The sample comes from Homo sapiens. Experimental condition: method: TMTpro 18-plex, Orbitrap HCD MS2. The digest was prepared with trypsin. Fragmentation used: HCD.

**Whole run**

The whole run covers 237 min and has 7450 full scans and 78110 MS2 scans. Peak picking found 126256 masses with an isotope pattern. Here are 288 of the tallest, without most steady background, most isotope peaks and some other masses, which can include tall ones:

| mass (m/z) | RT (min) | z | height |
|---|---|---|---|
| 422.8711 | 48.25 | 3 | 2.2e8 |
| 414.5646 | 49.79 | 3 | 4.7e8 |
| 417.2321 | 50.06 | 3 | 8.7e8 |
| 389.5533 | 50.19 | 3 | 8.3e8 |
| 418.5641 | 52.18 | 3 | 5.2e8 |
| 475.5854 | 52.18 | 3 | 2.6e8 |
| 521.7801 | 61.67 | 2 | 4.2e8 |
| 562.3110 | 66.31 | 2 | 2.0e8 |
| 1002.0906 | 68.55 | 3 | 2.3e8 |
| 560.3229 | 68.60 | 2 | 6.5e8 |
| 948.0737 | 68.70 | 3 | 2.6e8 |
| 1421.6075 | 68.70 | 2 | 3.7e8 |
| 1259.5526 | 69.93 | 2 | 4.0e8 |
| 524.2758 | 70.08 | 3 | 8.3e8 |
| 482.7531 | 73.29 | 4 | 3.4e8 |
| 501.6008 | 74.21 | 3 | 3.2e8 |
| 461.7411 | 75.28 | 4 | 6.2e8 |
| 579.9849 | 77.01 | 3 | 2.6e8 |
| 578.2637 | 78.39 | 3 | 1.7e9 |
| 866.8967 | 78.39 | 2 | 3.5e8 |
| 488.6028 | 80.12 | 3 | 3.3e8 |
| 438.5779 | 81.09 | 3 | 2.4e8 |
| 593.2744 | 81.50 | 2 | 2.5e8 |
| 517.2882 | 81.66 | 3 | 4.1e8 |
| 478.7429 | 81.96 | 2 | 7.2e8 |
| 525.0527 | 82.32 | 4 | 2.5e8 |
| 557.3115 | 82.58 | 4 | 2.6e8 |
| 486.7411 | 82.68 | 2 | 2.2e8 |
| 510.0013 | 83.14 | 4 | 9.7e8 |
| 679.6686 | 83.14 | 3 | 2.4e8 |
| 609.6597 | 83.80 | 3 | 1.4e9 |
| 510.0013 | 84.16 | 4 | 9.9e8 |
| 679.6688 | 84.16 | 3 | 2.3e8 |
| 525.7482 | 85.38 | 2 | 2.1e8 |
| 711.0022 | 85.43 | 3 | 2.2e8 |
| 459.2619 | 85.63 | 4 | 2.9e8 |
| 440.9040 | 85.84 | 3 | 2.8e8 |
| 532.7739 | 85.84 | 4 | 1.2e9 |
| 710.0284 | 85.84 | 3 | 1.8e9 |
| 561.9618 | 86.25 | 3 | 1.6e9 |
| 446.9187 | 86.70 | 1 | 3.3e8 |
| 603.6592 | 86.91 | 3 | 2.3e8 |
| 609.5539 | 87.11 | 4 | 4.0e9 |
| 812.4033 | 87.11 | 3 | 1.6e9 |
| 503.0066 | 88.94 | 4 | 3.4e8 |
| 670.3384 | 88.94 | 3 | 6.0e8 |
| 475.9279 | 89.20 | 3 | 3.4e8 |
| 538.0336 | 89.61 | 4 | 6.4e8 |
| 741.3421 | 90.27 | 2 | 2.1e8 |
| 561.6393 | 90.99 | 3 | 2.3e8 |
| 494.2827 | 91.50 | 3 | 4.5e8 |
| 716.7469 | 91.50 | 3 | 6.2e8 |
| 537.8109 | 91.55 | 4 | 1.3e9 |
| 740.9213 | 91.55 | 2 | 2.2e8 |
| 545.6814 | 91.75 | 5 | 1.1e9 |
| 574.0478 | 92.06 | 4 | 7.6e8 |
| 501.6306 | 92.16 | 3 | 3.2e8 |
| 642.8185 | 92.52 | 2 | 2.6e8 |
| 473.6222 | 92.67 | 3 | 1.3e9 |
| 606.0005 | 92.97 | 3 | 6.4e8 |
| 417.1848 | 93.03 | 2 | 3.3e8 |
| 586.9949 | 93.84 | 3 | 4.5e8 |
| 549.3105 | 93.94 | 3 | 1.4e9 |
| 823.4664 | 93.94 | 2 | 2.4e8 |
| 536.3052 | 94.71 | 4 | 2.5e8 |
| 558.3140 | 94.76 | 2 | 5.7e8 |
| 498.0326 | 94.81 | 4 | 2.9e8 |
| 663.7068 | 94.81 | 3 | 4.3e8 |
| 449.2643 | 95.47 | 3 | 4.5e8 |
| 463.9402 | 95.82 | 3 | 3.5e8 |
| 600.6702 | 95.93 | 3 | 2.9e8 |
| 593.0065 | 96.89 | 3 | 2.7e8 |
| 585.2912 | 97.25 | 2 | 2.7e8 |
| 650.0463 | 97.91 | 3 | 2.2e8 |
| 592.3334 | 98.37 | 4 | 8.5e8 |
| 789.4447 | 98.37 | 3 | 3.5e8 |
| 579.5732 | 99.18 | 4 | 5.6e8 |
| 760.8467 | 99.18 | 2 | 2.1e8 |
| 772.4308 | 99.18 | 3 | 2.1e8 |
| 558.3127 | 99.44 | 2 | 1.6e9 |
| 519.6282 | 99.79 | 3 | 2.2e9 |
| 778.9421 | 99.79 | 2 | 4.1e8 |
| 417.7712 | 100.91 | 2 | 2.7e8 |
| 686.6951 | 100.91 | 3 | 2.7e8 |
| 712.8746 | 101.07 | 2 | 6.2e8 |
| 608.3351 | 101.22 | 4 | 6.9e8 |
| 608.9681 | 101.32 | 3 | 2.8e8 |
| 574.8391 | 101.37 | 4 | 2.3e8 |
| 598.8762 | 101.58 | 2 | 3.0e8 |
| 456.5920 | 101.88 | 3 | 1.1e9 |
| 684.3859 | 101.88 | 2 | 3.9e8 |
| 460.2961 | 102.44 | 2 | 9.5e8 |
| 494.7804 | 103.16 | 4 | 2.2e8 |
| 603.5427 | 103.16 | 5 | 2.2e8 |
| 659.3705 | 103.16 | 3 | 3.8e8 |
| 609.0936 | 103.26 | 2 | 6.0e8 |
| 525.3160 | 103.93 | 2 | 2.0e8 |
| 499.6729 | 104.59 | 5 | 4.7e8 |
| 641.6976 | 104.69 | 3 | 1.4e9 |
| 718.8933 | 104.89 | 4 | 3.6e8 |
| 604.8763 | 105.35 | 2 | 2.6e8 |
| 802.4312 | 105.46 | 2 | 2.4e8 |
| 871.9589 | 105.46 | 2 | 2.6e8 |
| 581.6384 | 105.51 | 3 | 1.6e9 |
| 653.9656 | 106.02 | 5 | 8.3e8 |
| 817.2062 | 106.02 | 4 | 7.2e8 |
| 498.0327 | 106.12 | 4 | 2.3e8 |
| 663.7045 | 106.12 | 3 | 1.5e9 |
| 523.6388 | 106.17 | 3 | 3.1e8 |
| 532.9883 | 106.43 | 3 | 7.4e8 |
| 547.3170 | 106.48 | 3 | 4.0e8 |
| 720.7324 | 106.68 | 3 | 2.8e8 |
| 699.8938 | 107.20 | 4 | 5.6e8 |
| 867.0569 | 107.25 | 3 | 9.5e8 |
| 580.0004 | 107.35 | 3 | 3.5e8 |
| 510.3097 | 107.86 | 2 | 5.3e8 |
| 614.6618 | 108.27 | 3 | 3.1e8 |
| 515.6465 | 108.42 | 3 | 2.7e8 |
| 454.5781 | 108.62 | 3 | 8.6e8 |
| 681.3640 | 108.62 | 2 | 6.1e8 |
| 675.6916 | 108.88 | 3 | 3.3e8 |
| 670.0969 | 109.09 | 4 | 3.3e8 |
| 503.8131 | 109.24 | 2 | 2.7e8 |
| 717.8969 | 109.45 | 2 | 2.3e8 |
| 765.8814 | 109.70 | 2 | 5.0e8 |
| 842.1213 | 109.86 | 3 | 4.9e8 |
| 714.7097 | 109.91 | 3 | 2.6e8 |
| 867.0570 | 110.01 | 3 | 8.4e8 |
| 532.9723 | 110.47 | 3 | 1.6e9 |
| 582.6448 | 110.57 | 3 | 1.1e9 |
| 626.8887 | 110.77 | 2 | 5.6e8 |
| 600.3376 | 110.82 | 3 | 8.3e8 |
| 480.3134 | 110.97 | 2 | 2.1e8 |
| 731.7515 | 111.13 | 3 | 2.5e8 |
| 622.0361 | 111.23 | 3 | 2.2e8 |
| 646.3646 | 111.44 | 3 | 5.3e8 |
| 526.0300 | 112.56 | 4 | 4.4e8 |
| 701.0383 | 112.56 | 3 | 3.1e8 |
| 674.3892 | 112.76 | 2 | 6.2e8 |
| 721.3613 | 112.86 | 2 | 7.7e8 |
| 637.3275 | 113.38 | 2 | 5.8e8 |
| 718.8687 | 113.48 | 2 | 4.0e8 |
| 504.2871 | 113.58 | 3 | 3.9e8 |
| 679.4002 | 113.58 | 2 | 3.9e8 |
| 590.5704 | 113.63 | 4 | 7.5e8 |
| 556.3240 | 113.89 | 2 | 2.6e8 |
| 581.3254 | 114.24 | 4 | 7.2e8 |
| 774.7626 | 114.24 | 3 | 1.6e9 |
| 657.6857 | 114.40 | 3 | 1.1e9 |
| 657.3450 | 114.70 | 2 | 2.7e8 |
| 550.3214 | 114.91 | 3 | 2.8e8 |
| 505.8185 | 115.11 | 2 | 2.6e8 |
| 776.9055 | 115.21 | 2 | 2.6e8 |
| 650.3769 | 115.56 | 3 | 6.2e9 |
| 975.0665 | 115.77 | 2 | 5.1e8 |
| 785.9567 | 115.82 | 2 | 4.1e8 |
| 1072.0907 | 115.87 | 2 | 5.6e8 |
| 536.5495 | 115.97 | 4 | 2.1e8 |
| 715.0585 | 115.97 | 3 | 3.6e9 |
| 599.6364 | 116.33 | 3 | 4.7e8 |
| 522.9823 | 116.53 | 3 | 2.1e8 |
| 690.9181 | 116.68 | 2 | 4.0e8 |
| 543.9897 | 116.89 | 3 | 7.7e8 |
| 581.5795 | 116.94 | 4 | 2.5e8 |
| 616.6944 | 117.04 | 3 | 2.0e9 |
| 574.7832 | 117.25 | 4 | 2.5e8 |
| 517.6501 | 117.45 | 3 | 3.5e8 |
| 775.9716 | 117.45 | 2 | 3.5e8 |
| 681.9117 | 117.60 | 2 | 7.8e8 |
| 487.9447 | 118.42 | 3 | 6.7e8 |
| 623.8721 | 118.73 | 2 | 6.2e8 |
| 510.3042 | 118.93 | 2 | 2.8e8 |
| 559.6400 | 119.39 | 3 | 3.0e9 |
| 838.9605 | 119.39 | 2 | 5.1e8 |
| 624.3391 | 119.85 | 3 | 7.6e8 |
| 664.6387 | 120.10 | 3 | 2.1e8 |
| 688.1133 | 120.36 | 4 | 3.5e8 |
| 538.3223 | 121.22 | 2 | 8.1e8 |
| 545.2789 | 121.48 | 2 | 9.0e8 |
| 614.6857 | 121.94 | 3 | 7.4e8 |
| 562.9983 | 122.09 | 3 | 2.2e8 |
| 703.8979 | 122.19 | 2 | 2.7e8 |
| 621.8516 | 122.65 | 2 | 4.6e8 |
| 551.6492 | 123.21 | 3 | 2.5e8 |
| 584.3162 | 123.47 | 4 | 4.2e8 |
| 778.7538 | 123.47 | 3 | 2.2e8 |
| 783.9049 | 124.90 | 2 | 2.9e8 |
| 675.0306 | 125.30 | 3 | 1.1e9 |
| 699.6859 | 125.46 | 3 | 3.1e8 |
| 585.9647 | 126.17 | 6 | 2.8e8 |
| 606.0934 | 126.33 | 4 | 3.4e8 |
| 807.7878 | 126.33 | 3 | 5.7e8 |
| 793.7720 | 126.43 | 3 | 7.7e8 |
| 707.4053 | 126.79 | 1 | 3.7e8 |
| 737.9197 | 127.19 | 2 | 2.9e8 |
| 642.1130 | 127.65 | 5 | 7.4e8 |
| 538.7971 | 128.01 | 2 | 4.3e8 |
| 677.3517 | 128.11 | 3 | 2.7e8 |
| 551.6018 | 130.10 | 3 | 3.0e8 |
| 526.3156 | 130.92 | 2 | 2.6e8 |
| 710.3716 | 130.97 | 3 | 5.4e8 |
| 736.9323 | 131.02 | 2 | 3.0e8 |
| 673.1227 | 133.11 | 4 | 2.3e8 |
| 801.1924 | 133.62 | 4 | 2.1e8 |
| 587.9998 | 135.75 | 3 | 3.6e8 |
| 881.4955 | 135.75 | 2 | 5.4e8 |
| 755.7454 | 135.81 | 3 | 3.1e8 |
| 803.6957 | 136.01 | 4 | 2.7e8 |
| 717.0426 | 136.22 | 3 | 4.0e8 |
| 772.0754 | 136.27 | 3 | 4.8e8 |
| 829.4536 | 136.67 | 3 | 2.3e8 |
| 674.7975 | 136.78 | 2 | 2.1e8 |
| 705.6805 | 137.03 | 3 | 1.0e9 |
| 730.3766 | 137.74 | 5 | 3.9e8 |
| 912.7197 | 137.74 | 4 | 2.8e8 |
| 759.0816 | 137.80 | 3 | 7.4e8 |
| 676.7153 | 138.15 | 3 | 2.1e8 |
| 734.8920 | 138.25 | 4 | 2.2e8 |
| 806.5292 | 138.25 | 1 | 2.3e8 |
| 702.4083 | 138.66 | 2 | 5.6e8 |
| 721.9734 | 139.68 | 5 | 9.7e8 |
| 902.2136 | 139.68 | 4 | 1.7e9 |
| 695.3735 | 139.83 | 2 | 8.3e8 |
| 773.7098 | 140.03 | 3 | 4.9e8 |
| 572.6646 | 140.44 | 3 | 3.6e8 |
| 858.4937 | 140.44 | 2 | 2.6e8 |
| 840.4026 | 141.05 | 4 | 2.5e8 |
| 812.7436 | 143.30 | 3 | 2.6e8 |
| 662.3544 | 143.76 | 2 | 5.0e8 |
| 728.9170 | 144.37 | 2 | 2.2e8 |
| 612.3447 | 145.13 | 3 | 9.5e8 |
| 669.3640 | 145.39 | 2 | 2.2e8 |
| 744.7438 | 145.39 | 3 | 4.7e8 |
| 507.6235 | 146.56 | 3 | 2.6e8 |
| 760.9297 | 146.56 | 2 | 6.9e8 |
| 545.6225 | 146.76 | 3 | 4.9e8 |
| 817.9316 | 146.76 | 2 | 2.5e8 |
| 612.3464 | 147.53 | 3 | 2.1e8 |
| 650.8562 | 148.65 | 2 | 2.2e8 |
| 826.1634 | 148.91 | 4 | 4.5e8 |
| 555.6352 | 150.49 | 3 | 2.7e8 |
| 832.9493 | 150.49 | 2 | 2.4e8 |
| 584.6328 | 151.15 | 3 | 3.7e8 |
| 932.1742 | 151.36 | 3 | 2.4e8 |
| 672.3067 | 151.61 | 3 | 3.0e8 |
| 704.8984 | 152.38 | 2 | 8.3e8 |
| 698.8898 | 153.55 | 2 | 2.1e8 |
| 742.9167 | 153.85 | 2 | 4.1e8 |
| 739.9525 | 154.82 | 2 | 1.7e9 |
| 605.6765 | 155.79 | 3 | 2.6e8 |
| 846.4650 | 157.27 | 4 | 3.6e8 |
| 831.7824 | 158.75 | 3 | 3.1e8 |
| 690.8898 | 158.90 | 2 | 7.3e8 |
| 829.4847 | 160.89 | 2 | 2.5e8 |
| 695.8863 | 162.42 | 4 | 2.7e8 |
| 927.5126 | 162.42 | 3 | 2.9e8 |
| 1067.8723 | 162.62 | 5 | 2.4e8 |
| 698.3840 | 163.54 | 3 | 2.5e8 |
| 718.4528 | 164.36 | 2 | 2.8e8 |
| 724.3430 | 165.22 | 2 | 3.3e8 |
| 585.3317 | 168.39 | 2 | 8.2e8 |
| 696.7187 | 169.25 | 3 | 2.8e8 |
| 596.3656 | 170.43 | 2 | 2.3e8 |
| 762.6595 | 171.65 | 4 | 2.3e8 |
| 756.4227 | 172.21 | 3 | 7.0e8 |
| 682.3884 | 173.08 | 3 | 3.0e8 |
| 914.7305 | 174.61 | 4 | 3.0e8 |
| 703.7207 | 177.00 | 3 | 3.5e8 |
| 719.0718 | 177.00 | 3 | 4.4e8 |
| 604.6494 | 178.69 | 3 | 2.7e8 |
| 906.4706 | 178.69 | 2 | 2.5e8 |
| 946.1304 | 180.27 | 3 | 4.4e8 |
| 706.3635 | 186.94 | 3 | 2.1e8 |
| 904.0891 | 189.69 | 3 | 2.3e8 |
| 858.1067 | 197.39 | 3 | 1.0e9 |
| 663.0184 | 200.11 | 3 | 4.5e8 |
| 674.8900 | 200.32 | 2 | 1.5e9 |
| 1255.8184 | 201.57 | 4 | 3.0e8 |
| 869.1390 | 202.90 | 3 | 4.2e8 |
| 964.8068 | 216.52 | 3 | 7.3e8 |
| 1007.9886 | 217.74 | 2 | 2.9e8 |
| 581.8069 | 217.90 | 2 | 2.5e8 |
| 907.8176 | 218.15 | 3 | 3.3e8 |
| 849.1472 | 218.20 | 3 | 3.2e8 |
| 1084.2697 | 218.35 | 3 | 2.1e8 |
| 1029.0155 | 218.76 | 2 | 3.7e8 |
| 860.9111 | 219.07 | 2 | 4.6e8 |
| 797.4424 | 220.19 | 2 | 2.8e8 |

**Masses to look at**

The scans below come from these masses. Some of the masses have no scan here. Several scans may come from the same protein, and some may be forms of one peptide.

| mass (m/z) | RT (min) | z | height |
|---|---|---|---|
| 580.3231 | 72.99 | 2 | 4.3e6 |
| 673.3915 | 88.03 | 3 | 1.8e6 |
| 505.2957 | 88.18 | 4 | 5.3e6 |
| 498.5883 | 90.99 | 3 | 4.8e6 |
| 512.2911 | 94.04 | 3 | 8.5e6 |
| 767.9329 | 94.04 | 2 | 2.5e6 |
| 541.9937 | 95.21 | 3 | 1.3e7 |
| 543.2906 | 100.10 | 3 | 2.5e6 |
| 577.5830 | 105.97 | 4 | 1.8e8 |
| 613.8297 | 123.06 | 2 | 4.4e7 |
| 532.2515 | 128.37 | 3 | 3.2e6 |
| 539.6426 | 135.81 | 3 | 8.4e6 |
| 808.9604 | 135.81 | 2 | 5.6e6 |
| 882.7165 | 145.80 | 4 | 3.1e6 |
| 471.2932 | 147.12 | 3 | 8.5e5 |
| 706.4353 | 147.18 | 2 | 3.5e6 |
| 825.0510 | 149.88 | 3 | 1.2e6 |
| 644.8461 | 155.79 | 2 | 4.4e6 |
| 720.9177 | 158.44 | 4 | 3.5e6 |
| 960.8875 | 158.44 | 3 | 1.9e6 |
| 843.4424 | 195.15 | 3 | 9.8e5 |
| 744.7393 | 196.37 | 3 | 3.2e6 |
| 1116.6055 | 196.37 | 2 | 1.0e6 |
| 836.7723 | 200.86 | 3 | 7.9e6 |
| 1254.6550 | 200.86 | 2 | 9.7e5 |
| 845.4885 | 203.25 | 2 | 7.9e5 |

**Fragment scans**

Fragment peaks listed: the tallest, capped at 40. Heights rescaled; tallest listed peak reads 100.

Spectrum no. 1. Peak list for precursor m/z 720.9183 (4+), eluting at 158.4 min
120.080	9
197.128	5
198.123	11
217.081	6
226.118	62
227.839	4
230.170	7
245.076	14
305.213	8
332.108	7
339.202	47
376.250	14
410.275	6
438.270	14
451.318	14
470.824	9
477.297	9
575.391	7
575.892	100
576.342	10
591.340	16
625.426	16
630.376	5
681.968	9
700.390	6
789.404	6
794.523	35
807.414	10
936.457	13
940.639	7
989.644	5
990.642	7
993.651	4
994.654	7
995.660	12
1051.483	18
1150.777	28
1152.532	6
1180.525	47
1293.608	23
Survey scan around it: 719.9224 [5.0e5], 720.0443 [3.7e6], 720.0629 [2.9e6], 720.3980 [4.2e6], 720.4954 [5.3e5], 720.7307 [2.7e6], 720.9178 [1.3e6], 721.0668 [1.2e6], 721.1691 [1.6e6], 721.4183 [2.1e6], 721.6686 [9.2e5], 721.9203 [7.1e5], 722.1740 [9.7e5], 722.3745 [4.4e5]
Marked peaks: internal VP 197.128; internal PQ-28 198.123; internal ES 217.081; internal PQ 226.118; internal ED 245.076; whole tag 305.213; internal SED 332.108; internal IPQ 339.202; b1 376.250; internal PQLV 438.270; y1 451.318; y3^2 470.824; b2 477.297; y5^2 575.892; b3 591.340; y6^2 625.426; y7^2 681.968; b5-18 789.404; y9^2 794.523; b5 807.414; b6 936.457; y3 940.639; b7 1051.483; y5 1150.777; a8 1152.532; b8 1180.525; b9 1293.608
Interpretation: [+304.2071]-ATNESEDEIPQLVPIGK[+304.2071]K[+304.2071]
Estimated confidence: 0.99
Other possibilities: none
Protein: Ribosomal L1 domain-containing protein 1 (RSL1D1, O76021)

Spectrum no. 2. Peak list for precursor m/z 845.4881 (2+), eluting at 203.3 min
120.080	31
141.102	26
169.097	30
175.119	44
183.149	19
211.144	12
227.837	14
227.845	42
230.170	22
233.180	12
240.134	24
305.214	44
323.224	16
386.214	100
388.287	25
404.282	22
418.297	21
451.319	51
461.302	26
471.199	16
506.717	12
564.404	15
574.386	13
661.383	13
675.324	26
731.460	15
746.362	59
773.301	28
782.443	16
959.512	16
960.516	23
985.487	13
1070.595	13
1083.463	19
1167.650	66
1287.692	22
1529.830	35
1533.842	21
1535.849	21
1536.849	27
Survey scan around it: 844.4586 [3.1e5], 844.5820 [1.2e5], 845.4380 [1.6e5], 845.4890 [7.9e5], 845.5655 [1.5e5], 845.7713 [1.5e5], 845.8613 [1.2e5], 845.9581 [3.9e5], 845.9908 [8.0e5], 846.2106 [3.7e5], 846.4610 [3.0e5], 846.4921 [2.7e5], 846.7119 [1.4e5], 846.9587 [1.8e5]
Marked peaks: y1 175.119; whole tag 305.214; b1 404.282; b4 731.460; y8 959.512
Interpretation: [+304.2071]-VVLDAITQELER
Estimated confidence: 0.90
Other possibilities: none
Protein: SWI/SNF-related matrix-associated actin-dependent regulator of chromatin subfamily A-like protein 1 (SMARCAL1, Q9NZC9)

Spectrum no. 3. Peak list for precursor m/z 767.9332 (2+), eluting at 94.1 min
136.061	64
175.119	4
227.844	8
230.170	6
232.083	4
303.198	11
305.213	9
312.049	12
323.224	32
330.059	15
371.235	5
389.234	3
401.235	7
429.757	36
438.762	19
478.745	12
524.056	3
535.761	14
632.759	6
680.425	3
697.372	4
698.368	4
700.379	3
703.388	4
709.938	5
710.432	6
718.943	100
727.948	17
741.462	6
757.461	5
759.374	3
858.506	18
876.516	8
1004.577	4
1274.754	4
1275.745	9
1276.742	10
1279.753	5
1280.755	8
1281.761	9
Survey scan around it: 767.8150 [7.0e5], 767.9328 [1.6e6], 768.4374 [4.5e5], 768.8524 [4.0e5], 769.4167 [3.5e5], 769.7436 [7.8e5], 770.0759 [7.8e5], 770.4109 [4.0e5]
Marked peaks: whole tag 305.213; b5-98^2 429.757; b5^2 478.745; y3 680.425; precursor-98^2 718.943; b4-98 757.461; b5-98 858.506
Interpretation: [+304.2071]-RVNT[+79.9663]TQK[+304.2071]
Estimated confidence: 0.50
Other possibilities: [+304.2071]-GRLGS[+79.9663]TGAK[+304.2071] (0.10)

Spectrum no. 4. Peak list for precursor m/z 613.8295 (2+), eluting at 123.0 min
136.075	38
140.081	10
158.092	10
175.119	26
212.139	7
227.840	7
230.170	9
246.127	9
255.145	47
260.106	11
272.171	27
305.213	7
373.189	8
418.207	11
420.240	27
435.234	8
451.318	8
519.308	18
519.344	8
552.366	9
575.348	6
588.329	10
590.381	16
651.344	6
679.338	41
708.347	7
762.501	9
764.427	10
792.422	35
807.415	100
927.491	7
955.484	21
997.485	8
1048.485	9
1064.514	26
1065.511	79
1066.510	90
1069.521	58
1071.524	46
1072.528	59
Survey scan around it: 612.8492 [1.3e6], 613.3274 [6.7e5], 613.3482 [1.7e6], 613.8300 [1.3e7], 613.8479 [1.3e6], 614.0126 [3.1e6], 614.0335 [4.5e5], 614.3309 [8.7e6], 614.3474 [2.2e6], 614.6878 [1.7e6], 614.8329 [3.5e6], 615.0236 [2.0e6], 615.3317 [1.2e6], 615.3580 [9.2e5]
Marked peaks: Imm-Y 136.075; y1-17 158.092; y1 175.119; y2-17 255.145; internal VC[+57.0215] 260.106; y2 272.171; whole tag 305.213; internal VC[+57.0215]L 373.189; y3-17 418.207; b1 420.240; y3 435.234; b2 519.308; a3 651.344; b3 679.338; y5 708.347; a4 764.427; b4 792.422; y6 807.415; a5 927.491; b5 955.484
Interpretation: [+304.2071]-DVC[+57.0215]LYPR
Estimated confidence: 0.99
Other possibilities: none
Protein: Asparagine--tRNA ligase, cytoplasmic (NARS1, O43776)

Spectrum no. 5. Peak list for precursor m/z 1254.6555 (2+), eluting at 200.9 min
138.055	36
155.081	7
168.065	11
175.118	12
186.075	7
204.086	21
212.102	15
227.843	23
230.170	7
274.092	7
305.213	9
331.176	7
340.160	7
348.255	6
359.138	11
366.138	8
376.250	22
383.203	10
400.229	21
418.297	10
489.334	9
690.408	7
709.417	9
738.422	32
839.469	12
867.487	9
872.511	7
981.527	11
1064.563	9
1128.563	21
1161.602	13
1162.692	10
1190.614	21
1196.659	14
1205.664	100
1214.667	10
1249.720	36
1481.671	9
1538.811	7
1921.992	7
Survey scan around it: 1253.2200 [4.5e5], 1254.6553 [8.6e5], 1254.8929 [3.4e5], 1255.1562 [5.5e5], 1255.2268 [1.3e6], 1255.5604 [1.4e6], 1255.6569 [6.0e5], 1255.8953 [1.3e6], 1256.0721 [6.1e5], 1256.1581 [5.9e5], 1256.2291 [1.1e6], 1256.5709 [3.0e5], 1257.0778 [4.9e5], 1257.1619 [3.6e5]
Marked peaks: internal PG 155.081; y1 175.118; whole tag 305.213; a1 348.255; b1 376.250; y4-17 383.203; y4 400.229; b2 489.334; b5 690.408; y7 738.422; y8 839.469; b7-98 872.511; b10-98 1161.602; y11 1162.692; precursor-98^2 1205.664; y12 1249.720; y15 1538.811; y20-98 1921.992
Interpretation: [+304.2071]-ALGGSLS[+79.9663]SSDSPLLTPLQPGAR
Estimated confidence: 0.80
Other possibilities: none
Protein: Potassium/sodium hyperpolarization-activated cyclic nucleotide-gated channel 4 (HCN4, Q9Y3Q4), if the peptide is right

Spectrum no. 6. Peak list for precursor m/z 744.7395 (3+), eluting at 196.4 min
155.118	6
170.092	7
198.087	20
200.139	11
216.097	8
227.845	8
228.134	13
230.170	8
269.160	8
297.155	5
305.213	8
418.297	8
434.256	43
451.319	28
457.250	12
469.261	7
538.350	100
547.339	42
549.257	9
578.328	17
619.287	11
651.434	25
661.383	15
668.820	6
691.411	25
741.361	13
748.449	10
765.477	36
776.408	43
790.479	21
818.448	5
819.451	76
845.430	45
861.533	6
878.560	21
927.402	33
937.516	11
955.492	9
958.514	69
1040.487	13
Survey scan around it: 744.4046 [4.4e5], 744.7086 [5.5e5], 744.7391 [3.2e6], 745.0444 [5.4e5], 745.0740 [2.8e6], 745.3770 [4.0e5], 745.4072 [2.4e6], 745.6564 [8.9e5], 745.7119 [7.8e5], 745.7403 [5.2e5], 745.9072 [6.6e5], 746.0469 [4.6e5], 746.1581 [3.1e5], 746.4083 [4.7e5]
Marked peaks: internal GGT-18 198.087; internal IN-28 200.139; internal GGT 216.097; internal IN 228.134; whole tag 305.213; b1 434.256; y1 451.319; y2 538.350; b2 547.339; y3 651.434; b3 661.383; y4-17 748.449; y4 765.477; b4 776.408; y5-17 861.533; y5 878.560; b5 927.402; b6 1040.487
Interpretation: [+304.2071]-EINDC[+47.9847]IGGTVLNISK[+304.2071]
Estimated confidence: 0.90
Other possibilities: none
Protein: Ribosomal L1 domain-containing protein 1 (RSL1D1, O76021)

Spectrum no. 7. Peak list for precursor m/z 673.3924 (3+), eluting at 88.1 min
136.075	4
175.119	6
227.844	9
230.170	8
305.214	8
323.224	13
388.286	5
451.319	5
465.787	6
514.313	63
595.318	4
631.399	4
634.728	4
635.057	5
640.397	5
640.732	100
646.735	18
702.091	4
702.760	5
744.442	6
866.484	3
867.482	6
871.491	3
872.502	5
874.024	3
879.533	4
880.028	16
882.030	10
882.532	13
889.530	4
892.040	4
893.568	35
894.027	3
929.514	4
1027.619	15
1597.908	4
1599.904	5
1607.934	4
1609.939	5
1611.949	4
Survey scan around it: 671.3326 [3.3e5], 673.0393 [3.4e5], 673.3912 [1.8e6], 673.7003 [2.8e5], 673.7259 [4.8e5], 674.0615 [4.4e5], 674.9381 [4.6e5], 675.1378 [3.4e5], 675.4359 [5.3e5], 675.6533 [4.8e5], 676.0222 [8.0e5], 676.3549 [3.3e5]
Marked peaks: whole tag 305.214; y1 451.319; y5^2 465.787; y6^2 514.313; precursor-98^3 640.732; b3-98 893.568; y6 1027.619
Interpretation: [+304.2071]-SK[+304.2071]S[+79.9663]PPPERK[+304.2071]
Estimated confidence: 0.85
Other possibilities: none
Protein: DNA helicase MCM9 (MCM9, Q9NXL9)

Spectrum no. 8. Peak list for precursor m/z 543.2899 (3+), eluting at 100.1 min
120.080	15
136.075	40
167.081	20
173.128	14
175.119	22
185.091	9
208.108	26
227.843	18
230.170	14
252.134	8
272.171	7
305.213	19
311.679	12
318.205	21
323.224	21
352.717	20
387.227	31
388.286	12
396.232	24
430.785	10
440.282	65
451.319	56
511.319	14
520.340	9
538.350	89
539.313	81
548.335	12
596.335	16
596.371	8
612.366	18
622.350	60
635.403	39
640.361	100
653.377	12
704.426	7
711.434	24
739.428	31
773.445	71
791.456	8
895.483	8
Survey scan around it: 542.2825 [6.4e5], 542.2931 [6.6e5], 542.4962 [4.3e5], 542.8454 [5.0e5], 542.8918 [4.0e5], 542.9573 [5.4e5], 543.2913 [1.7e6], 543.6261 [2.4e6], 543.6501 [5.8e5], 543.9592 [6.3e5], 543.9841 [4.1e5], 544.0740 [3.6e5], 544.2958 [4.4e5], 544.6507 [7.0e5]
Marked peaks: Imm-Y 136.075; internal PS-18 167.081; internal PS 185.091; whole tag 305.213; y3^2 318.205; y4-98^2 352.717; y5-98^2 396.232; a1 440.282; y1 451.319; a2 511.319; y2-18 520.340; y2 538.350; b2 539.313; a3 612.366; b3-18 622.350; y3 635.403; b3 640.361; y4-98 704.426; a4 711.434; b4 739.428; y5-98 791.456; b6-98 895.483
Interpretation: [+304.2071]-YATVSS[+79.9663]PSK[+304.2071]
Estimated confidence: 0.95
Other possibilities: none
Protein: OTU domain-containing protein 4 (OTUD4, Q01804)

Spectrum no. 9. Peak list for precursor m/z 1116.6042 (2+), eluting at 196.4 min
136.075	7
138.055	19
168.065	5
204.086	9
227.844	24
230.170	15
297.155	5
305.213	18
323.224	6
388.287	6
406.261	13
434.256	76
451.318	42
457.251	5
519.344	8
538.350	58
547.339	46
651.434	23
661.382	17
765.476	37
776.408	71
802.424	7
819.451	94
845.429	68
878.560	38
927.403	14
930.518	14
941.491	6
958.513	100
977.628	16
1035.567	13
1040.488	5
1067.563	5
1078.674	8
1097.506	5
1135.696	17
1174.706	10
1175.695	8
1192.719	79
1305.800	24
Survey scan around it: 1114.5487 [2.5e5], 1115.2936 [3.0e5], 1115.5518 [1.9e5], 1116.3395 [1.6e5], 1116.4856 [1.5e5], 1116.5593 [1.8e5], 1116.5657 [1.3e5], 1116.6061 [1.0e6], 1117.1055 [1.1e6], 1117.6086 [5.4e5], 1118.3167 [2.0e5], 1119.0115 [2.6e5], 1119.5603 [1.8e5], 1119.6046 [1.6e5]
The same neutral mass as scan 6, in a different charge state and at about the same time. The peaks in common include scan 6's b4, b5, b6, y1, y2, y3, y4 and y5.
Marked peaks: whole tag 305.213; a1 406.261; b1 434.256; y1 451.318; a2 519.344; y2 538.350; b2 547.339; y3 651.434; b3 661.382; y4 765.476; b4 776.408; y5 878.560; b5 927.403; y6 977.628; b6 1040.488; y7 1078.674; b7 1097.506; y8 1135.696; y9-18 1174.706; y9-17 1175.695; y9 1192.719; y10 1305.800
Interpretation: [+304.2071]-EINDC[+47.9847]IGGTVLNISK[+304.2071]
Estimated confidence: 0.90
Other possibilities: none
Protein: Ribosomal L1 domain-containing protein 1 (RSL1D1, O76021)

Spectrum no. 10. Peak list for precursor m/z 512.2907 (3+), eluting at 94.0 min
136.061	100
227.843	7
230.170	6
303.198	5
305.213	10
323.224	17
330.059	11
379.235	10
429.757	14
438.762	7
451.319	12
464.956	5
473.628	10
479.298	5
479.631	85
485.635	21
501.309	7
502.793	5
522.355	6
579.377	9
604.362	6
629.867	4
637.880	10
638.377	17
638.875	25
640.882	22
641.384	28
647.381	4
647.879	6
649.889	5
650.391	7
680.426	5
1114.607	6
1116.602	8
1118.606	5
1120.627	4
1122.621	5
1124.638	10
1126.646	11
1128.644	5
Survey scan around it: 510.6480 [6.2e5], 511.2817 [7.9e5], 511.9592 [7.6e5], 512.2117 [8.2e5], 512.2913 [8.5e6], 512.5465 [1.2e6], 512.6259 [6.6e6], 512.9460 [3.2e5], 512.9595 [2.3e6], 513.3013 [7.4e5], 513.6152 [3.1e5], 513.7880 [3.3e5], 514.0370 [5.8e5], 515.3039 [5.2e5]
Marked peaks: whole tag 305.213; b5-98^2 379.235; b6-98^2 429.757; y1 451.319; precursor-98^3 479.631; b2-17 501.309; y2 522.355; y3 579.377; y4 680.426
Interpretation: [+304.2071]-GRLGS[+79.9663]TGAK[+304.2071]
Estimated confidence: 0.95
Other possibilities: none
Protein: DNA-binding protein SATB1 (SATB1, Q01826)

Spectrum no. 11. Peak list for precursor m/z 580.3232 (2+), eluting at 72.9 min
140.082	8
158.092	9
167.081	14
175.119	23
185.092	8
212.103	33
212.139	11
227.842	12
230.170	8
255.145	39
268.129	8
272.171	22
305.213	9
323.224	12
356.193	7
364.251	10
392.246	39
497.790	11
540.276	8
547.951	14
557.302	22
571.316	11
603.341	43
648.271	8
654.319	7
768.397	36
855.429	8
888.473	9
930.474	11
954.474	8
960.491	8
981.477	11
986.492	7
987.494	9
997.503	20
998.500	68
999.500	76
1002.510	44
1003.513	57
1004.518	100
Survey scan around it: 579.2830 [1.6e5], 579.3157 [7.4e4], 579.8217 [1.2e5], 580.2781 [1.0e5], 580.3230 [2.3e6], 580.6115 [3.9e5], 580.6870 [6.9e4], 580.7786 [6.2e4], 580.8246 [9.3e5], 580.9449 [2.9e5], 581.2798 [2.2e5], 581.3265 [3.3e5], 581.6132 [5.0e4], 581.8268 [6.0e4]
Marked peaks: y1-17 158.092; y1 175.119; y2-17 255.145; y2 272.171; whole tag 305.213; y3-17 356.193; a1 364.251; b1 392.246; y5-17 540.276; y5 557.302; precursor-18^2 571.316; b3 603.341; y6-17 654.319; y7 768.397; b6 888.473
Interpretation: [+304.2071]-SPNPSTPR
Estimated confidence: 0.99
Other possibilities: none
Protein: Ribosomal L1 domain-containing protein 1 (RSL1D1, O76021)

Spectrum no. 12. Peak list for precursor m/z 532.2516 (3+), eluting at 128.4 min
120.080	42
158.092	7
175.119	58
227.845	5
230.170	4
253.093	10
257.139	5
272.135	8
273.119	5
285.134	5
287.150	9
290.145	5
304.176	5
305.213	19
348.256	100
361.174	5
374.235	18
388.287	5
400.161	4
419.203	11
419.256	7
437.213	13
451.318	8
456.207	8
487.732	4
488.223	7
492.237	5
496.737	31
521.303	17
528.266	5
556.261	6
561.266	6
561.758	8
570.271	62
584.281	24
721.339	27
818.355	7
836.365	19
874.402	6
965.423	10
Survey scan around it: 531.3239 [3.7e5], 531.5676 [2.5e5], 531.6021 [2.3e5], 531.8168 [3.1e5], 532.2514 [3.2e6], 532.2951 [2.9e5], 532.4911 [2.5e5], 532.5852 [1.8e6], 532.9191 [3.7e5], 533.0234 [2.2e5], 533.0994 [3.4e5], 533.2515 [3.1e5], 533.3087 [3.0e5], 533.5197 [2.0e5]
Marked peaks: Imm-F 120.080; y1-17 158.092; y1 175.119; internal DH 253.093; internal HF-28 257.139; y2-18 272.135; y2-17 273.119; internal HF 285.134; y2 290.145; internal FR 304.176; whole tag 305.213; y5^2 361.174; internal DHF 400.161; y3-18 419.203; y3 437.213; b1 456.207; y7-18^2 487.732; y7-17^2 488.223; y7^2 496.737; internal FRDH 556.261; y8-18^2 561.266; y8-17^2 561.758; y8^2 570.271; y4 584.281; y5 721.339; y6-18 818.355; y6 836.365; b4 874.402
Interpretation: [+304.2071]-C[+47.9847]FRDHFFDR
Estimated confidence: 0.90
Other possibilities: none
Protein: Asparagine--tRNA ligase, cytoplasmic (NARS1, O43776)

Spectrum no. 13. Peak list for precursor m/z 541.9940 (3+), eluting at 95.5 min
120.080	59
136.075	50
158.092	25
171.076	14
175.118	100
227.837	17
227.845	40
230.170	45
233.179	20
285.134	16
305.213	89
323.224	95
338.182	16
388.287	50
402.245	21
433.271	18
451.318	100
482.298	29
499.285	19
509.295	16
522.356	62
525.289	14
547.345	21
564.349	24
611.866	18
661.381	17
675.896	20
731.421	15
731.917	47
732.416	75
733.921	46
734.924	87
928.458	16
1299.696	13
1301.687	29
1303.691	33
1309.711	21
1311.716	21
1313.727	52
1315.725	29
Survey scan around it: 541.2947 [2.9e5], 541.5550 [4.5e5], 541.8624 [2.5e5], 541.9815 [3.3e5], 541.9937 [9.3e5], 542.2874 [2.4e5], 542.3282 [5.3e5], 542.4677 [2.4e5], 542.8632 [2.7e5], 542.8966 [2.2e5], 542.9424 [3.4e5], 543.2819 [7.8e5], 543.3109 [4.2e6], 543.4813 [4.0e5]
Marked peaks: y1-17 158.092; y1 175.118; whole tag 305.213; y3 402.245; b1 433.271; y5^2 482.298; b4^2 547.345; b5^2 611.866; b3 661.381; b6^2 675.896
Interpretation: [+304.2071]-QLDK[+304.2071]EQVR
Estimated confidence: 0.99
Other possibilities: none
Protein: Ribosomal L1 domain-containing protein 1 (RSL1D1, O76021)

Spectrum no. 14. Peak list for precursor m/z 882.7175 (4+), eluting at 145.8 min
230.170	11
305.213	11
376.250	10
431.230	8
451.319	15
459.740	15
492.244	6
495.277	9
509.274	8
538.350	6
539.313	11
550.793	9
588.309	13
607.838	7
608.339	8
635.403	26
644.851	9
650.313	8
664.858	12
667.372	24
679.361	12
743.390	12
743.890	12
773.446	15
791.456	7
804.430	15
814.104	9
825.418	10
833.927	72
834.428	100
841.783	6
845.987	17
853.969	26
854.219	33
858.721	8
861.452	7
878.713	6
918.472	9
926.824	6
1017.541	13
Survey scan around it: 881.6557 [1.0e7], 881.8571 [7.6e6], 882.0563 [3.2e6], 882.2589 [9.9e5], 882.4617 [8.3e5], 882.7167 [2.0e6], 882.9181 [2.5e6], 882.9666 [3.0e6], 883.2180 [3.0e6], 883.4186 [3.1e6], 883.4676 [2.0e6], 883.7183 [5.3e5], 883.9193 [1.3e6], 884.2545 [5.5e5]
Against scan 8, this peptide measures about 1899.99 Da heavier. Recurring here: scan 8's y1, y2 and y3.
Marked peaks: whole tag 305.213; y1 451.319; y2 538.350; b8^2 607.838; b8^2 iso1 608.339; y3 635.403; b9^2 664.858; y5-98 791.456
Interpretation: [+304.2071]-RPEPSTLENITDDK[+304.2071]YATVSS[+79.9663]PSK[+304.2071]
Estimated confidence: 0.70
Other possibilities: [+304.2071]-RPEPSTLENITDDK[+304.2071]YATVS[+79.9663]SPSK[+304.2071] (0.15)
Protein: OTU domain-containing protein 4 (OTUD4, Q01804)

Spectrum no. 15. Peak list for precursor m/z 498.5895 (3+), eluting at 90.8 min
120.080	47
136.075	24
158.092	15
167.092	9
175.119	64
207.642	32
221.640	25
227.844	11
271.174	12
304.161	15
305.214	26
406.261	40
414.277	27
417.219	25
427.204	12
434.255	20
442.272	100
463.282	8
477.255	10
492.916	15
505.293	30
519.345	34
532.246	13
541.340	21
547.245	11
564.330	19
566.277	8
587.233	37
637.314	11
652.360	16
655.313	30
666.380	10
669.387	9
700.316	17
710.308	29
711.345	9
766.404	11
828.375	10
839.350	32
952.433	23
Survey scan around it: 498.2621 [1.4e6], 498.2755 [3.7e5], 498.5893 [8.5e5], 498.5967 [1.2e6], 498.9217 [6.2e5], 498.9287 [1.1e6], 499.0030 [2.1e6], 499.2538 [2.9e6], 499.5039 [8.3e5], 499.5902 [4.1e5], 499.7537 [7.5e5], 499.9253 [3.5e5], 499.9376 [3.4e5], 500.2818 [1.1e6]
Marked peaks: y1-17 158.092; y1 175.119; whole tag 305.214; b1 406.261; y3 427.204; precursor-64^3 477.255; precursor-17^3 492.916; b2 519.345; y4 587.233; b3 666.380; y5 700.316; y6 828.375
Interpretation: [+304.2071]-TIM[+15.9949]QLC[+57.0215]HDR
Estimated confidence: 0.99
Other possibilities: none
Protein: DNA-directed RNA polymerases I, II, and III subunit RPABC1 (POLR2E, P19388)
Probably co-isolated: [+304.2071]-HVLEYNEER, charge 3, m/z 498.26; its peaks: y2 304.161; b2 541.340; y4 547.245; y5 710.308; y6 839.350; y7 952.433

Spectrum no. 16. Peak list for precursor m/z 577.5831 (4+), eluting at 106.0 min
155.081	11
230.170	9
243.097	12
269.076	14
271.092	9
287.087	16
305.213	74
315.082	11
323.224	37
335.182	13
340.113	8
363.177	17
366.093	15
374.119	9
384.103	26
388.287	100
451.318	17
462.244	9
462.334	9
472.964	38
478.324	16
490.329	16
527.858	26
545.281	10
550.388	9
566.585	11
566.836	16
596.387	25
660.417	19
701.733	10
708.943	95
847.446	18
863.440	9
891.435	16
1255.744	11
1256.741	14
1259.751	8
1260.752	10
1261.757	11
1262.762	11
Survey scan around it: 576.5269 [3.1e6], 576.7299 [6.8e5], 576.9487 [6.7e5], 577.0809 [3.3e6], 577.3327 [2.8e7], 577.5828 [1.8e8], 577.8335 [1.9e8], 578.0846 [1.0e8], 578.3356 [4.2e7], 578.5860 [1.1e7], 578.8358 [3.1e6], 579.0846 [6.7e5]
Marked peaks: no ion series assigned
Interpretation: no peptide assigned

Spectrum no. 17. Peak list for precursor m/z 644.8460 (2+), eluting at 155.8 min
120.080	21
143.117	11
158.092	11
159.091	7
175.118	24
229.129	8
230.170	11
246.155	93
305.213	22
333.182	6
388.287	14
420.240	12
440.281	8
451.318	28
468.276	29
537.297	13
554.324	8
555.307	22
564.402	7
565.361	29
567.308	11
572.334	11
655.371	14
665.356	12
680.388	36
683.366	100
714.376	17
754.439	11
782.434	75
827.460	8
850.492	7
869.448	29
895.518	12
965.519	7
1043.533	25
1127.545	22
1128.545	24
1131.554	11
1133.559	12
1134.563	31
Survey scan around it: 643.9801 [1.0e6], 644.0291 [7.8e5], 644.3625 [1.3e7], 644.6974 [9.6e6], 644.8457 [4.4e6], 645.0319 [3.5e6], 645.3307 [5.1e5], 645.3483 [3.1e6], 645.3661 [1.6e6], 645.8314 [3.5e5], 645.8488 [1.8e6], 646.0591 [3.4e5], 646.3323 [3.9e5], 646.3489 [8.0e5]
Marked peaks: Imm-F 120.080; y1-17 158.092; y1 175.118; y2-17 229.129; y2 246.155; whole tag 305.213; b1 420.240; b2 567.308; b3 714.376; b4 827.460; y7 869.448; b6 1043.533
Interpretation: [+304.2071]-DFFLTDAR
Estimated confidence: 0.99
Other possibilities: none
Protein: Ribosomal L1 domain-containing protein 1 (RSL1D1, O76021)

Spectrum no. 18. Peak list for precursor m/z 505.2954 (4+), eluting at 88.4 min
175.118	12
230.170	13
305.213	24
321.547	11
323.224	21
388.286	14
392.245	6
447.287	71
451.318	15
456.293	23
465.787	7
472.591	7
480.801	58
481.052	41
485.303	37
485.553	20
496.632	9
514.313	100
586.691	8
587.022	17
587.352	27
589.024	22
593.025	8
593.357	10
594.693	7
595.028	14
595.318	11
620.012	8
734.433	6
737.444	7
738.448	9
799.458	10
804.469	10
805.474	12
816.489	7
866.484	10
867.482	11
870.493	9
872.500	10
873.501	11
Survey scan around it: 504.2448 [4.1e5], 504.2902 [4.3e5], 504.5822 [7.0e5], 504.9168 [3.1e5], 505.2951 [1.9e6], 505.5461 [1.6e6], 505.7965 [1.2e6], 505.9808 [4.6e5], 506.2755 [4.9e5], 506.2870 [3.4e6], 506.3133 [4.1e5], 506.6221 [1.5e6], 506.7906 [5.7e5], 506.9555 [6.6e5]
Same neutral mass as scan 7, at another charge and at about the same time. Recurring here: scan 7's y1, y5^2 and y6^2.
Marked peaks: whole tag 305.213; b1 392.245; b3-98^2 447.287; y1 451.318; y5^2 465.787; precursor-98^4 480.801; precursor-98^4 iso1 481.052; y6^2 514.313; y4-17 816.489
Interpretation: [+304.2071]-SK[+304.2071]S[+79.9663]PPPERK[+304.2071]
Estimated confidence: 0.98
Other possibilities: none
Protein: DNA helicase MCM9 (MCM9, Q9NXL9)

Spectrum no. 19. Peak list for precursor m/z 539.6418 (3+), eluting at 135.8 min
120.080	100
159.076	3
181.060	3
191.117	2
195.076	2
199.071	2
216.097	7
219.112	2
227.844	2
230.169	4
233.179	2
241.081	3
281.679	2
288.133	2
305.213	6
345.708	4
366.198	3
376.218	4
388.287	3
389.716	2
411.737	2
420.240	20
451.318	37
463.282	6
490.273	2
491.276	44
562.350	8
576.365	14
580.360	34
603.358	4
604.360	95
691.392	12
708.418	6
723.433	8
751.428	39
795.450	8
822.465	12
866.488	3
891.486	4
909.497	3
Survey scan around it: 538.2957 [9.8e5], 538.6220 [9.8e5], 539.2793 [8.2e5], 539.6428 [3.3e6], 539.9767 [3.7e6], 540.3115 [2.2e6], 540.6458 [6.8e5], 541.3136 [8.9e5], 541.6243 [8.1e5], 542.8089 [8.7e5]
Marked peaks: Imm-F 120.080; internal AS 159.076; internal FA-28 191.117; internal SQ 216.097; internal FA 219.112; y2-18^2 281.679; whole tag 305.213; y3-18^2 345.708; y7^3 376.218; y4-17^2 389.716; b1 420.240; y1 451.318; a2 463.282; b2 491.276; y2-18 562.350; a3 576.365; y2 580.360; b3 604.360; y3-17 691.392; y3 708.418; a4 723.433; b4 751.428; y4 795.450; b5 822.465; y5 866.488; b6-18 891.486; b6 909.497
Interpretation: [+304.2071]-DALFASQEK[+304.2071]
Estimated confidence: 0.99
Other possibilities: none
Protein: Peroxisomal biogenesis factor 19 (PEX19, P40855)

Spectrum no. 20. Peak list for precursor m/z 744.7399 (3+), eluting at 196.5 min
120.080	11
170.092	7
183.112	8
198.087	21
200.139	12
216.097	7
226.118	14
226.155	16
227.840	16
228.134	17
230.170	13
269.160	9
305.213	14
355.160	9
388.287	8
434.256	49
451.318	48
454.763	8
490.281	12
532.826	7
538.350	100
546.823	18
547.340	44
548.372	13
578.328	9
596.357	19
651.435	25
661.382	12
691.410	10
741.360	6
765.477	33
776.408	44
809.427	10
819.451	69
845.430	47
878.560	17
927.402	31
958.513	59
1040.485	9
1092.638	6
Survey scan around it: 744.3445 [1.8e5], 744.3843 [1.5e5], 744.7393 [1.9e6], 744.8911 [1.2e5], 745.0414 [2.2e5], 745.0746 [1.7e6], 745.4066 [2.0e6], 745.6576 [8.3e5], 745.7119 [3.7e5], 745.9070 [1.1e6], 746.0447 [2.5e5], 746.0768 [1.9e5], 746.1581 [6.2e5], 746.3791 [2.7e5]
Same precursor as scan 6 and at about the same time. Shared peaks include scan 6's b4, b5, b6, y1, y2, y3, y4 and y5.
Marked peaks: internal GGT-18 198.087; internal IN-28 200.139; internal GGT 216.097; internal IN 228.134; whole tag 305.213; b1 434.256; y1 451.318; y2 538.350; b2 547.340; y3 651.435; b3 661.382; y4 765.477; b4 776.408; y5 878.560; b5 927.402; b6 1040.485
Interpretation: [+304.2071]-EINDC[+47.9847]IGGTVLNISK[+304.2071]
Estimated confidence: 0.90
Other possibilities: none
Protein: Ribosomal L1 domain-containing protein 1 (RSL1D1, O76021)

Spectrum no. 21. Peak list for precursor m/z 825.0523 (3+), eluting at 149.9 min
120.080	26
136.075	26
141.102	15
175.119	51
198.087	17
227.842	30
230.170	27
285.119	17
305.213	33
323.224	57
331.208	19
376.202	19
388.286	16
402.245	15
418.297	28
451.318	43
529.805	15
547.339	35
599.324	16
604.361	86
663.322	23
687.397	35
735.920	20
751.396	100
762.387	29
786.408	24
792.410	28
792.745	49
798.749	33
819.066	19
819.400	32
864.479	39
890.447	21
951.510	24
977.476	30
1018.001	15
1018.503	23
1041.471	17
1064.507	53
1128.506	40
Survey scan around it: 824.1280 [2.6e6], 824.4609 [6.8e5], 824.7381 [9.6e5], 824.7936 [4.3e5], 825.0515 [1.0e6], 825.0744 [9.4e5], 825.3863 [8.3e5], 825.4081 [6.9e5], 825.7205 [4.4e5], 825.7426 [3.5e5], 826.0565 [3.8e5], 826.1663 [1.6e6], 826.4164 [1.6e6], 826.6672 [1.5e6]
Marked peaks: Imm-Y 136.075; y1 175.119; whole tag 305.213; y3 331.208; y4 402.245; b1 418.297; b2 547.339; y6-64 599.324; b3 604.361; y6 663.322; b4-64 687.397; b4 751.396; y7-64 762.387; b5 864.479; y8-64 890.447; b6 951.510; y9-64 977.476; y9 1041.471; y10-64 1064.507; y10 1128.506
Interpretation: [+304.2071]-LEGM[+15.9949]LSQS[+79.9663]VSSQYNM[+15.9949]AGVR
Estimated confidence: 0.95
Other possibilities: none
Protein: Methylosome subunit pICln (CLNS1A, P54105)

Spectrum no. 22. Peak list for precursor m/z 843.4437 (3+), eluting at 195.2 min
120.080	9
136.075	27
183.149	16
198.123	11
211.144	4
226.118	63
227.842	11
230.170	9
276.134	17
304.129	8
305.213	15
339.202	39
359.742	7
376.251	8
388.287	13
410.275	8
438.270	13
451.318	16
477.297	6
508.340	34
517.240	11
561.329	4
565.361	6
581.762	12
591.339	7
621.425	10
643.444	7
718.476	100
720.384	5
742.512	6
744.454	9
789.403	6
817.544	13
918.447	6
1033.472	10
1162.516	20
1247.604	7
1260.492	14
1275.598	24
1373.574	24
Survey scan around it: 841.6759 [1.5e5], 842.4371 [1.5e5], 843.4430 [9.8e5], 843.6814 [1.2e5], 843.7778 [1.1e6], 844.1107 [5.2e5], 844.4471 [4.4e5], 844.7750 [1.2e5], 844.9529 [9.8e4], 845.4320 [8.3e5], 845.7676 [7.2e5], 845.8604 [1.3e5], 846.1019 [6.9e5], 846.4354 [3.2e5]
Compared with scan 1, the neutral mass is about 352.33 Da lighter. The peaks in common include scan 1's b1, b2, b3 and y1.
Marked peaks: internal IP-28 183.149; internal PQ-28 198.123; internal IP 211.144; internal PQ 226.118; whole tag 305.213; internal IPQ 339.202; y4^2 359.742; b1 376.251; internal PQLV 438.270; y1 451.318; b2 477.297; y2 508.340; b3 591.339; y3 621.425; y4 718.476; b4 720.384; b5-98 789.403; y5 817.544; b6-98 918.447; b7-98 1033.472; b8-98 1162.516; b8 1260.492; b9-98 1275.598; b9 1373.574
Interpretation: [+304.2071]-ATNES[+79.9663]EDEIPQLVPIGK[+304.2071]
Estimated confidence: 0.99
Other possibilities: none
Protein: Ribosomal L1 domain-containing protein 1 (RSL1D1, O76021)

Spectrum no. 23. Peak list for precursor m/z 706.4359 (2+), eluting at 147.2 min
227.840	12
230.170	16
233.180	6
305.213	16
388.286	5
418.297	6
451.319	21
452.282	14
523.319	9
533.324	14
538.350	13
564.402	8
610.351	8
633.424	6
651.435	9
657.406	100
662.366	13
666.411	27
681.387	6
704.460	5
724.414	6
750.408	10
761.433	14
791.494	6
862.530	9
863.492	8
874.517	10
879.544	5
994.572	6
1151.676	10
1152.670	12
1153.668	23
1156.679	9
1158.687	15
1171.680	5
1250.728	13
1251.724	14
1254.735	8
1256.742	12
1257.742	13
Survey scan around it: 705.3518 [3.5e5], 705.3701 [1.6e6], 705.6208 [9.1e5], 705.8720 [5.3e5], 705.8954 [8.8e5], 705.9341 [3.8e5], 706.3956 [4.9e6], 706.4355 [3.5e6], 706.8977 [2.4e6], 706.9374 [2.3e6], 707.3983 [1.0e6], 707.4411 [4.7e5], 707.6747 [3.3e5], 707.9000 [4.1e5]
Marked peaks: whole tag 305.213; b1 418.297; y1 451.319; b2 533.324; y2 538.350; y3-18 633.424; y3 651.435; b3 662.366; b4 761.433; b5 874.517; y5 879.544; y6 994.572
Interpretation: [+304.2071]-LDEVISK[+304.2071]
Estimated confidence: 0.99
Other possibilities: none
Protein: Death domain-associated protein 6 (DAXX, Q9UER7)

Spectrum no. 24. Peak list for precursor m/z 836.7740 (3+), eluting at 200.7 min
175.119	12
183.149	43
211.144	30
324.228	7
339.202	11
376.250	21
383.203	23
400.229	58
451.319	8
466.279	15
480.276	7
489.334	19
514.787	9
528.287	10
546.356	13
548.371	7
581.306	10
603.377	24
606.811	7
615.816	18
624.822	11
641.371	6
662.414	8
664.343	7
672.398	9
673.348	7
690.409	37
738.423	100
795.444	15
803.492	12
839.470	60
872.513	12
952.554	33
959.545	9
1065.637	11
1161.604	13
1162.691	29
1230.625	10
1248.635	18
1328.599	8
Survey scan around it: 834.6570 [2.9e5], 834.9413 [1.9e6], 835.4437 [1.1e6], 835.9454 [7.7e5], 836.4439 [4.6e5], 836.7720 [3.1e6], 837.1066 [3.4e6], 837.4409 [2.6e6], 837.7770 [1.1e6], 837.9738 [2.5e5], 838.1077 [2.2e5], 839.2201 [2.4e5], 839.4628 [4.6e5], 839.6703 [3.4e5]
Marked peaks: y1 175.119; internal PL-28 183.149; internal PL 211.144; internal PLL 324.228; internal PLQ 339.202; b1 376.250; y4-17 383.203; y4 400.229; b2 489.334; y5 528.287; b3 546.356; b4 603.377; y6 641.371; a5 662.414; b5-18 672.398; b5 690.409; y7 738.423; b6 803.492; y8 839.470; b7-98 872.513; y9 952.554; b8-98 959.545; y10 1065.637; b10-98 1161.604; y11 1162.691; b11-98 1248.635; b11-18 1328.599
Interpretation: [+304.2071]-ALGGSLS[+79.9663]SSDSPLLTPLQPGAR
Estimated confidence: 0.70
Other possibilities: [+304.2071]-ALGGSLSS[+79.9663]SDSPLLTPLQPGAR (0.25)
Protein: Potassium/sodium hyperpolarization-activated cyclic nucleotide-gated channel 4 (HCN4, Q9Y3Q4)

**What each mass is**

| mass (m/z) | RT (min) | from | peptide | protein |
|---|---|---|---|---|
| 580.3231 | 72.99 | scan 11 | [+304.2071]-SPNPSTPR | RSL1D1 |
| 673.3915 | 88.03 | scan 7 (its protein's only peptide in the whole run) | [+304.2071]-SK[+304.2071]S[+79.9663]PPPERK[+304.2071] | MCM9 (rests on one peptide) |
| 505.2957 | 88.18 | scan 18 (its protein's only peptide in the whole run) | [+304.2071]-SK[+304.2071]S[+79.9663]PPPERK[+304.2071] | MCM9 (rests on one peptide) |
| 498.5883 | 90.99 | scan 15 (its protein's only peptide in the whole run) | [+304.2071]-TIM[+15.9949]QLC[+57.0215]HDR | POLR2E (rests on one peptide) |
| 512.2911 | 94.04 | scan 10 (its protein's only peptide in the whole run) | [+304.2071]-GRLGS[+79.9663]TGAK[+304.2071] | SATB1 (rests on one peptide) |
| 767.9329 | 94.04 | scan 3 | [+304.2071]-RVNT[+79.9663]TQK[+304.2071] (uncertain) | - |
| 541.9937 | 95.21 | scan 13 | [+304.2071]-QLDK[+304.2071]EQVR | RSL1D1 |
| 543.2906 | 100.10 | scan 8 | [+304.2071]-YATVSS[+79.9663]PSK[+304.2071] | OTUD4 |
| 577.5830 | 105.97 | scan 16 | not assigned | - |
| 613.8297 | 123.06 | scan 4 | [+304.2071]-DVC[+57.0215]LYPR | NARS1 |
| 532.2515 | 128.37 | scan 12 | [+304.2071]-C[+47.9847]FRDHFFDR | NARS1 |
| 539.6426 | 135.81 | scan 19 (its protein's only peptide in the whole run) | [+304.2071]-DALFASQEK[+304.2071] | PEX19 (rests on one peptide) |
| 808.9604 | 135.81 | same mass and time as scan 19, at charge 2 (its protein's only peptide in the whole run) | [+304.2071]-DALFASQEK[+304.2071] | PEX19 (rests on one peptide) |
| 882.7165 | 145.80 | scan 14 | [+304.2071]-RPEPSTLENITDDK[+304.2071]YATVSS[+79.9663]PSK[+304.2071] (site uncertain) | OTUD4 |
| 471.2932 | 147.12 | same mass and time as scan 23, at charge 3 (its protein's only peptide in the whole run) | [+304.2071]-LDEVISK[+304.2071] | DAXX (rests on one peptide) |
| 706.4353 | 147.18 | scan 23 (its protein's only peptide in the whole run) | [+304.2071]-LDEVISK[+304.2071] | DAXX (rests on one peptide) |
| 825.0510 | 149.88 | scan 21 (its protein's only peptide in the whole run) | [+304.2071]-LEGM[+15.9949]LSQS[+79.9663]VSSQYNM[+15.9949]AGVR | CLNS1A (rests on one peptide) |
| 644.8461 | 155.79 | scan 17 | [+304.2071]-DFFLTDAR | RSL1D1 |
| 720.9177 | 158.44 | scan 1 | [+304.2071]-ATNESEDEIPQLVPIGK[+304.2071]K[+304.2071] | RSL1D1 |
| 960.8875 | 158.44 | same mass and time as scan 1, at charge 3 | [+304.2071]-ATNESEDEIPQLVPIGK[+304.2071]K[+304.2071] | RSL1D1 |
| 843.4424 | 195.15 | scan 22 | [+304.2071]-ATNES[+79.9663]EDEIPQLVPIGK[+304.2071] | RSL1D1 |
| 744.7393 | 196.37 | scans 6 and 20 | [+304.2071]-EINDC[+47.9847]IGGTVLNISK[+304.2071] | RSL1D1 |
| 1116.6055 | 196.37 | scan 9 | [+304.2071]-EINDC[+47.9847]IGGTVLNISK[+304.2071] | RSL1D1 |
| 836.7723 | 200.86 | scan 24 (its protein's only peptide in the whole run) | [+304.2071]-ALGGSLS[+79.9663]SSDSPLLTPLQPGAR (site uncertain) | HCN4 (rests on one peptide) |
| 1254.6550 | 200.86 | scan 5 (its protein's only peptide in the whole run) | [+304.2071]-ALGGSLS[+79.9663]SSDSPLLTPLQPGAR (uncertain) | HCN4, if the peptide is right (rests on one peptide) |
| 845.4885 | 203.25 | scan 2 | [+304.2071]-VVLDAITQELER | SMARCAL1 |

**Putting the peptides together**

- Scans 1, 6, 9, 11, 13, 17, 20 and 22: 6 peptides of Ribosomal L1 domain-containing protein 1 (RSL1D1, O76021). These scans cover residues 30-37, 153-160, 193-207, 357-374 and 396-403 of its 490 residues.
- Scans 4 and 12: 2 peptides of Asparagine--tRNA ligase, cytoplasmic (NARS1, O43776). These scans cover residues 255-263 and 535-541 of its 548 residues.
- Scans 8 and 14: 2 peptides of OTU domain-containing protein 4 (OTUD4, Q01804). These scans cover residues 527-549 of its 1114 residues.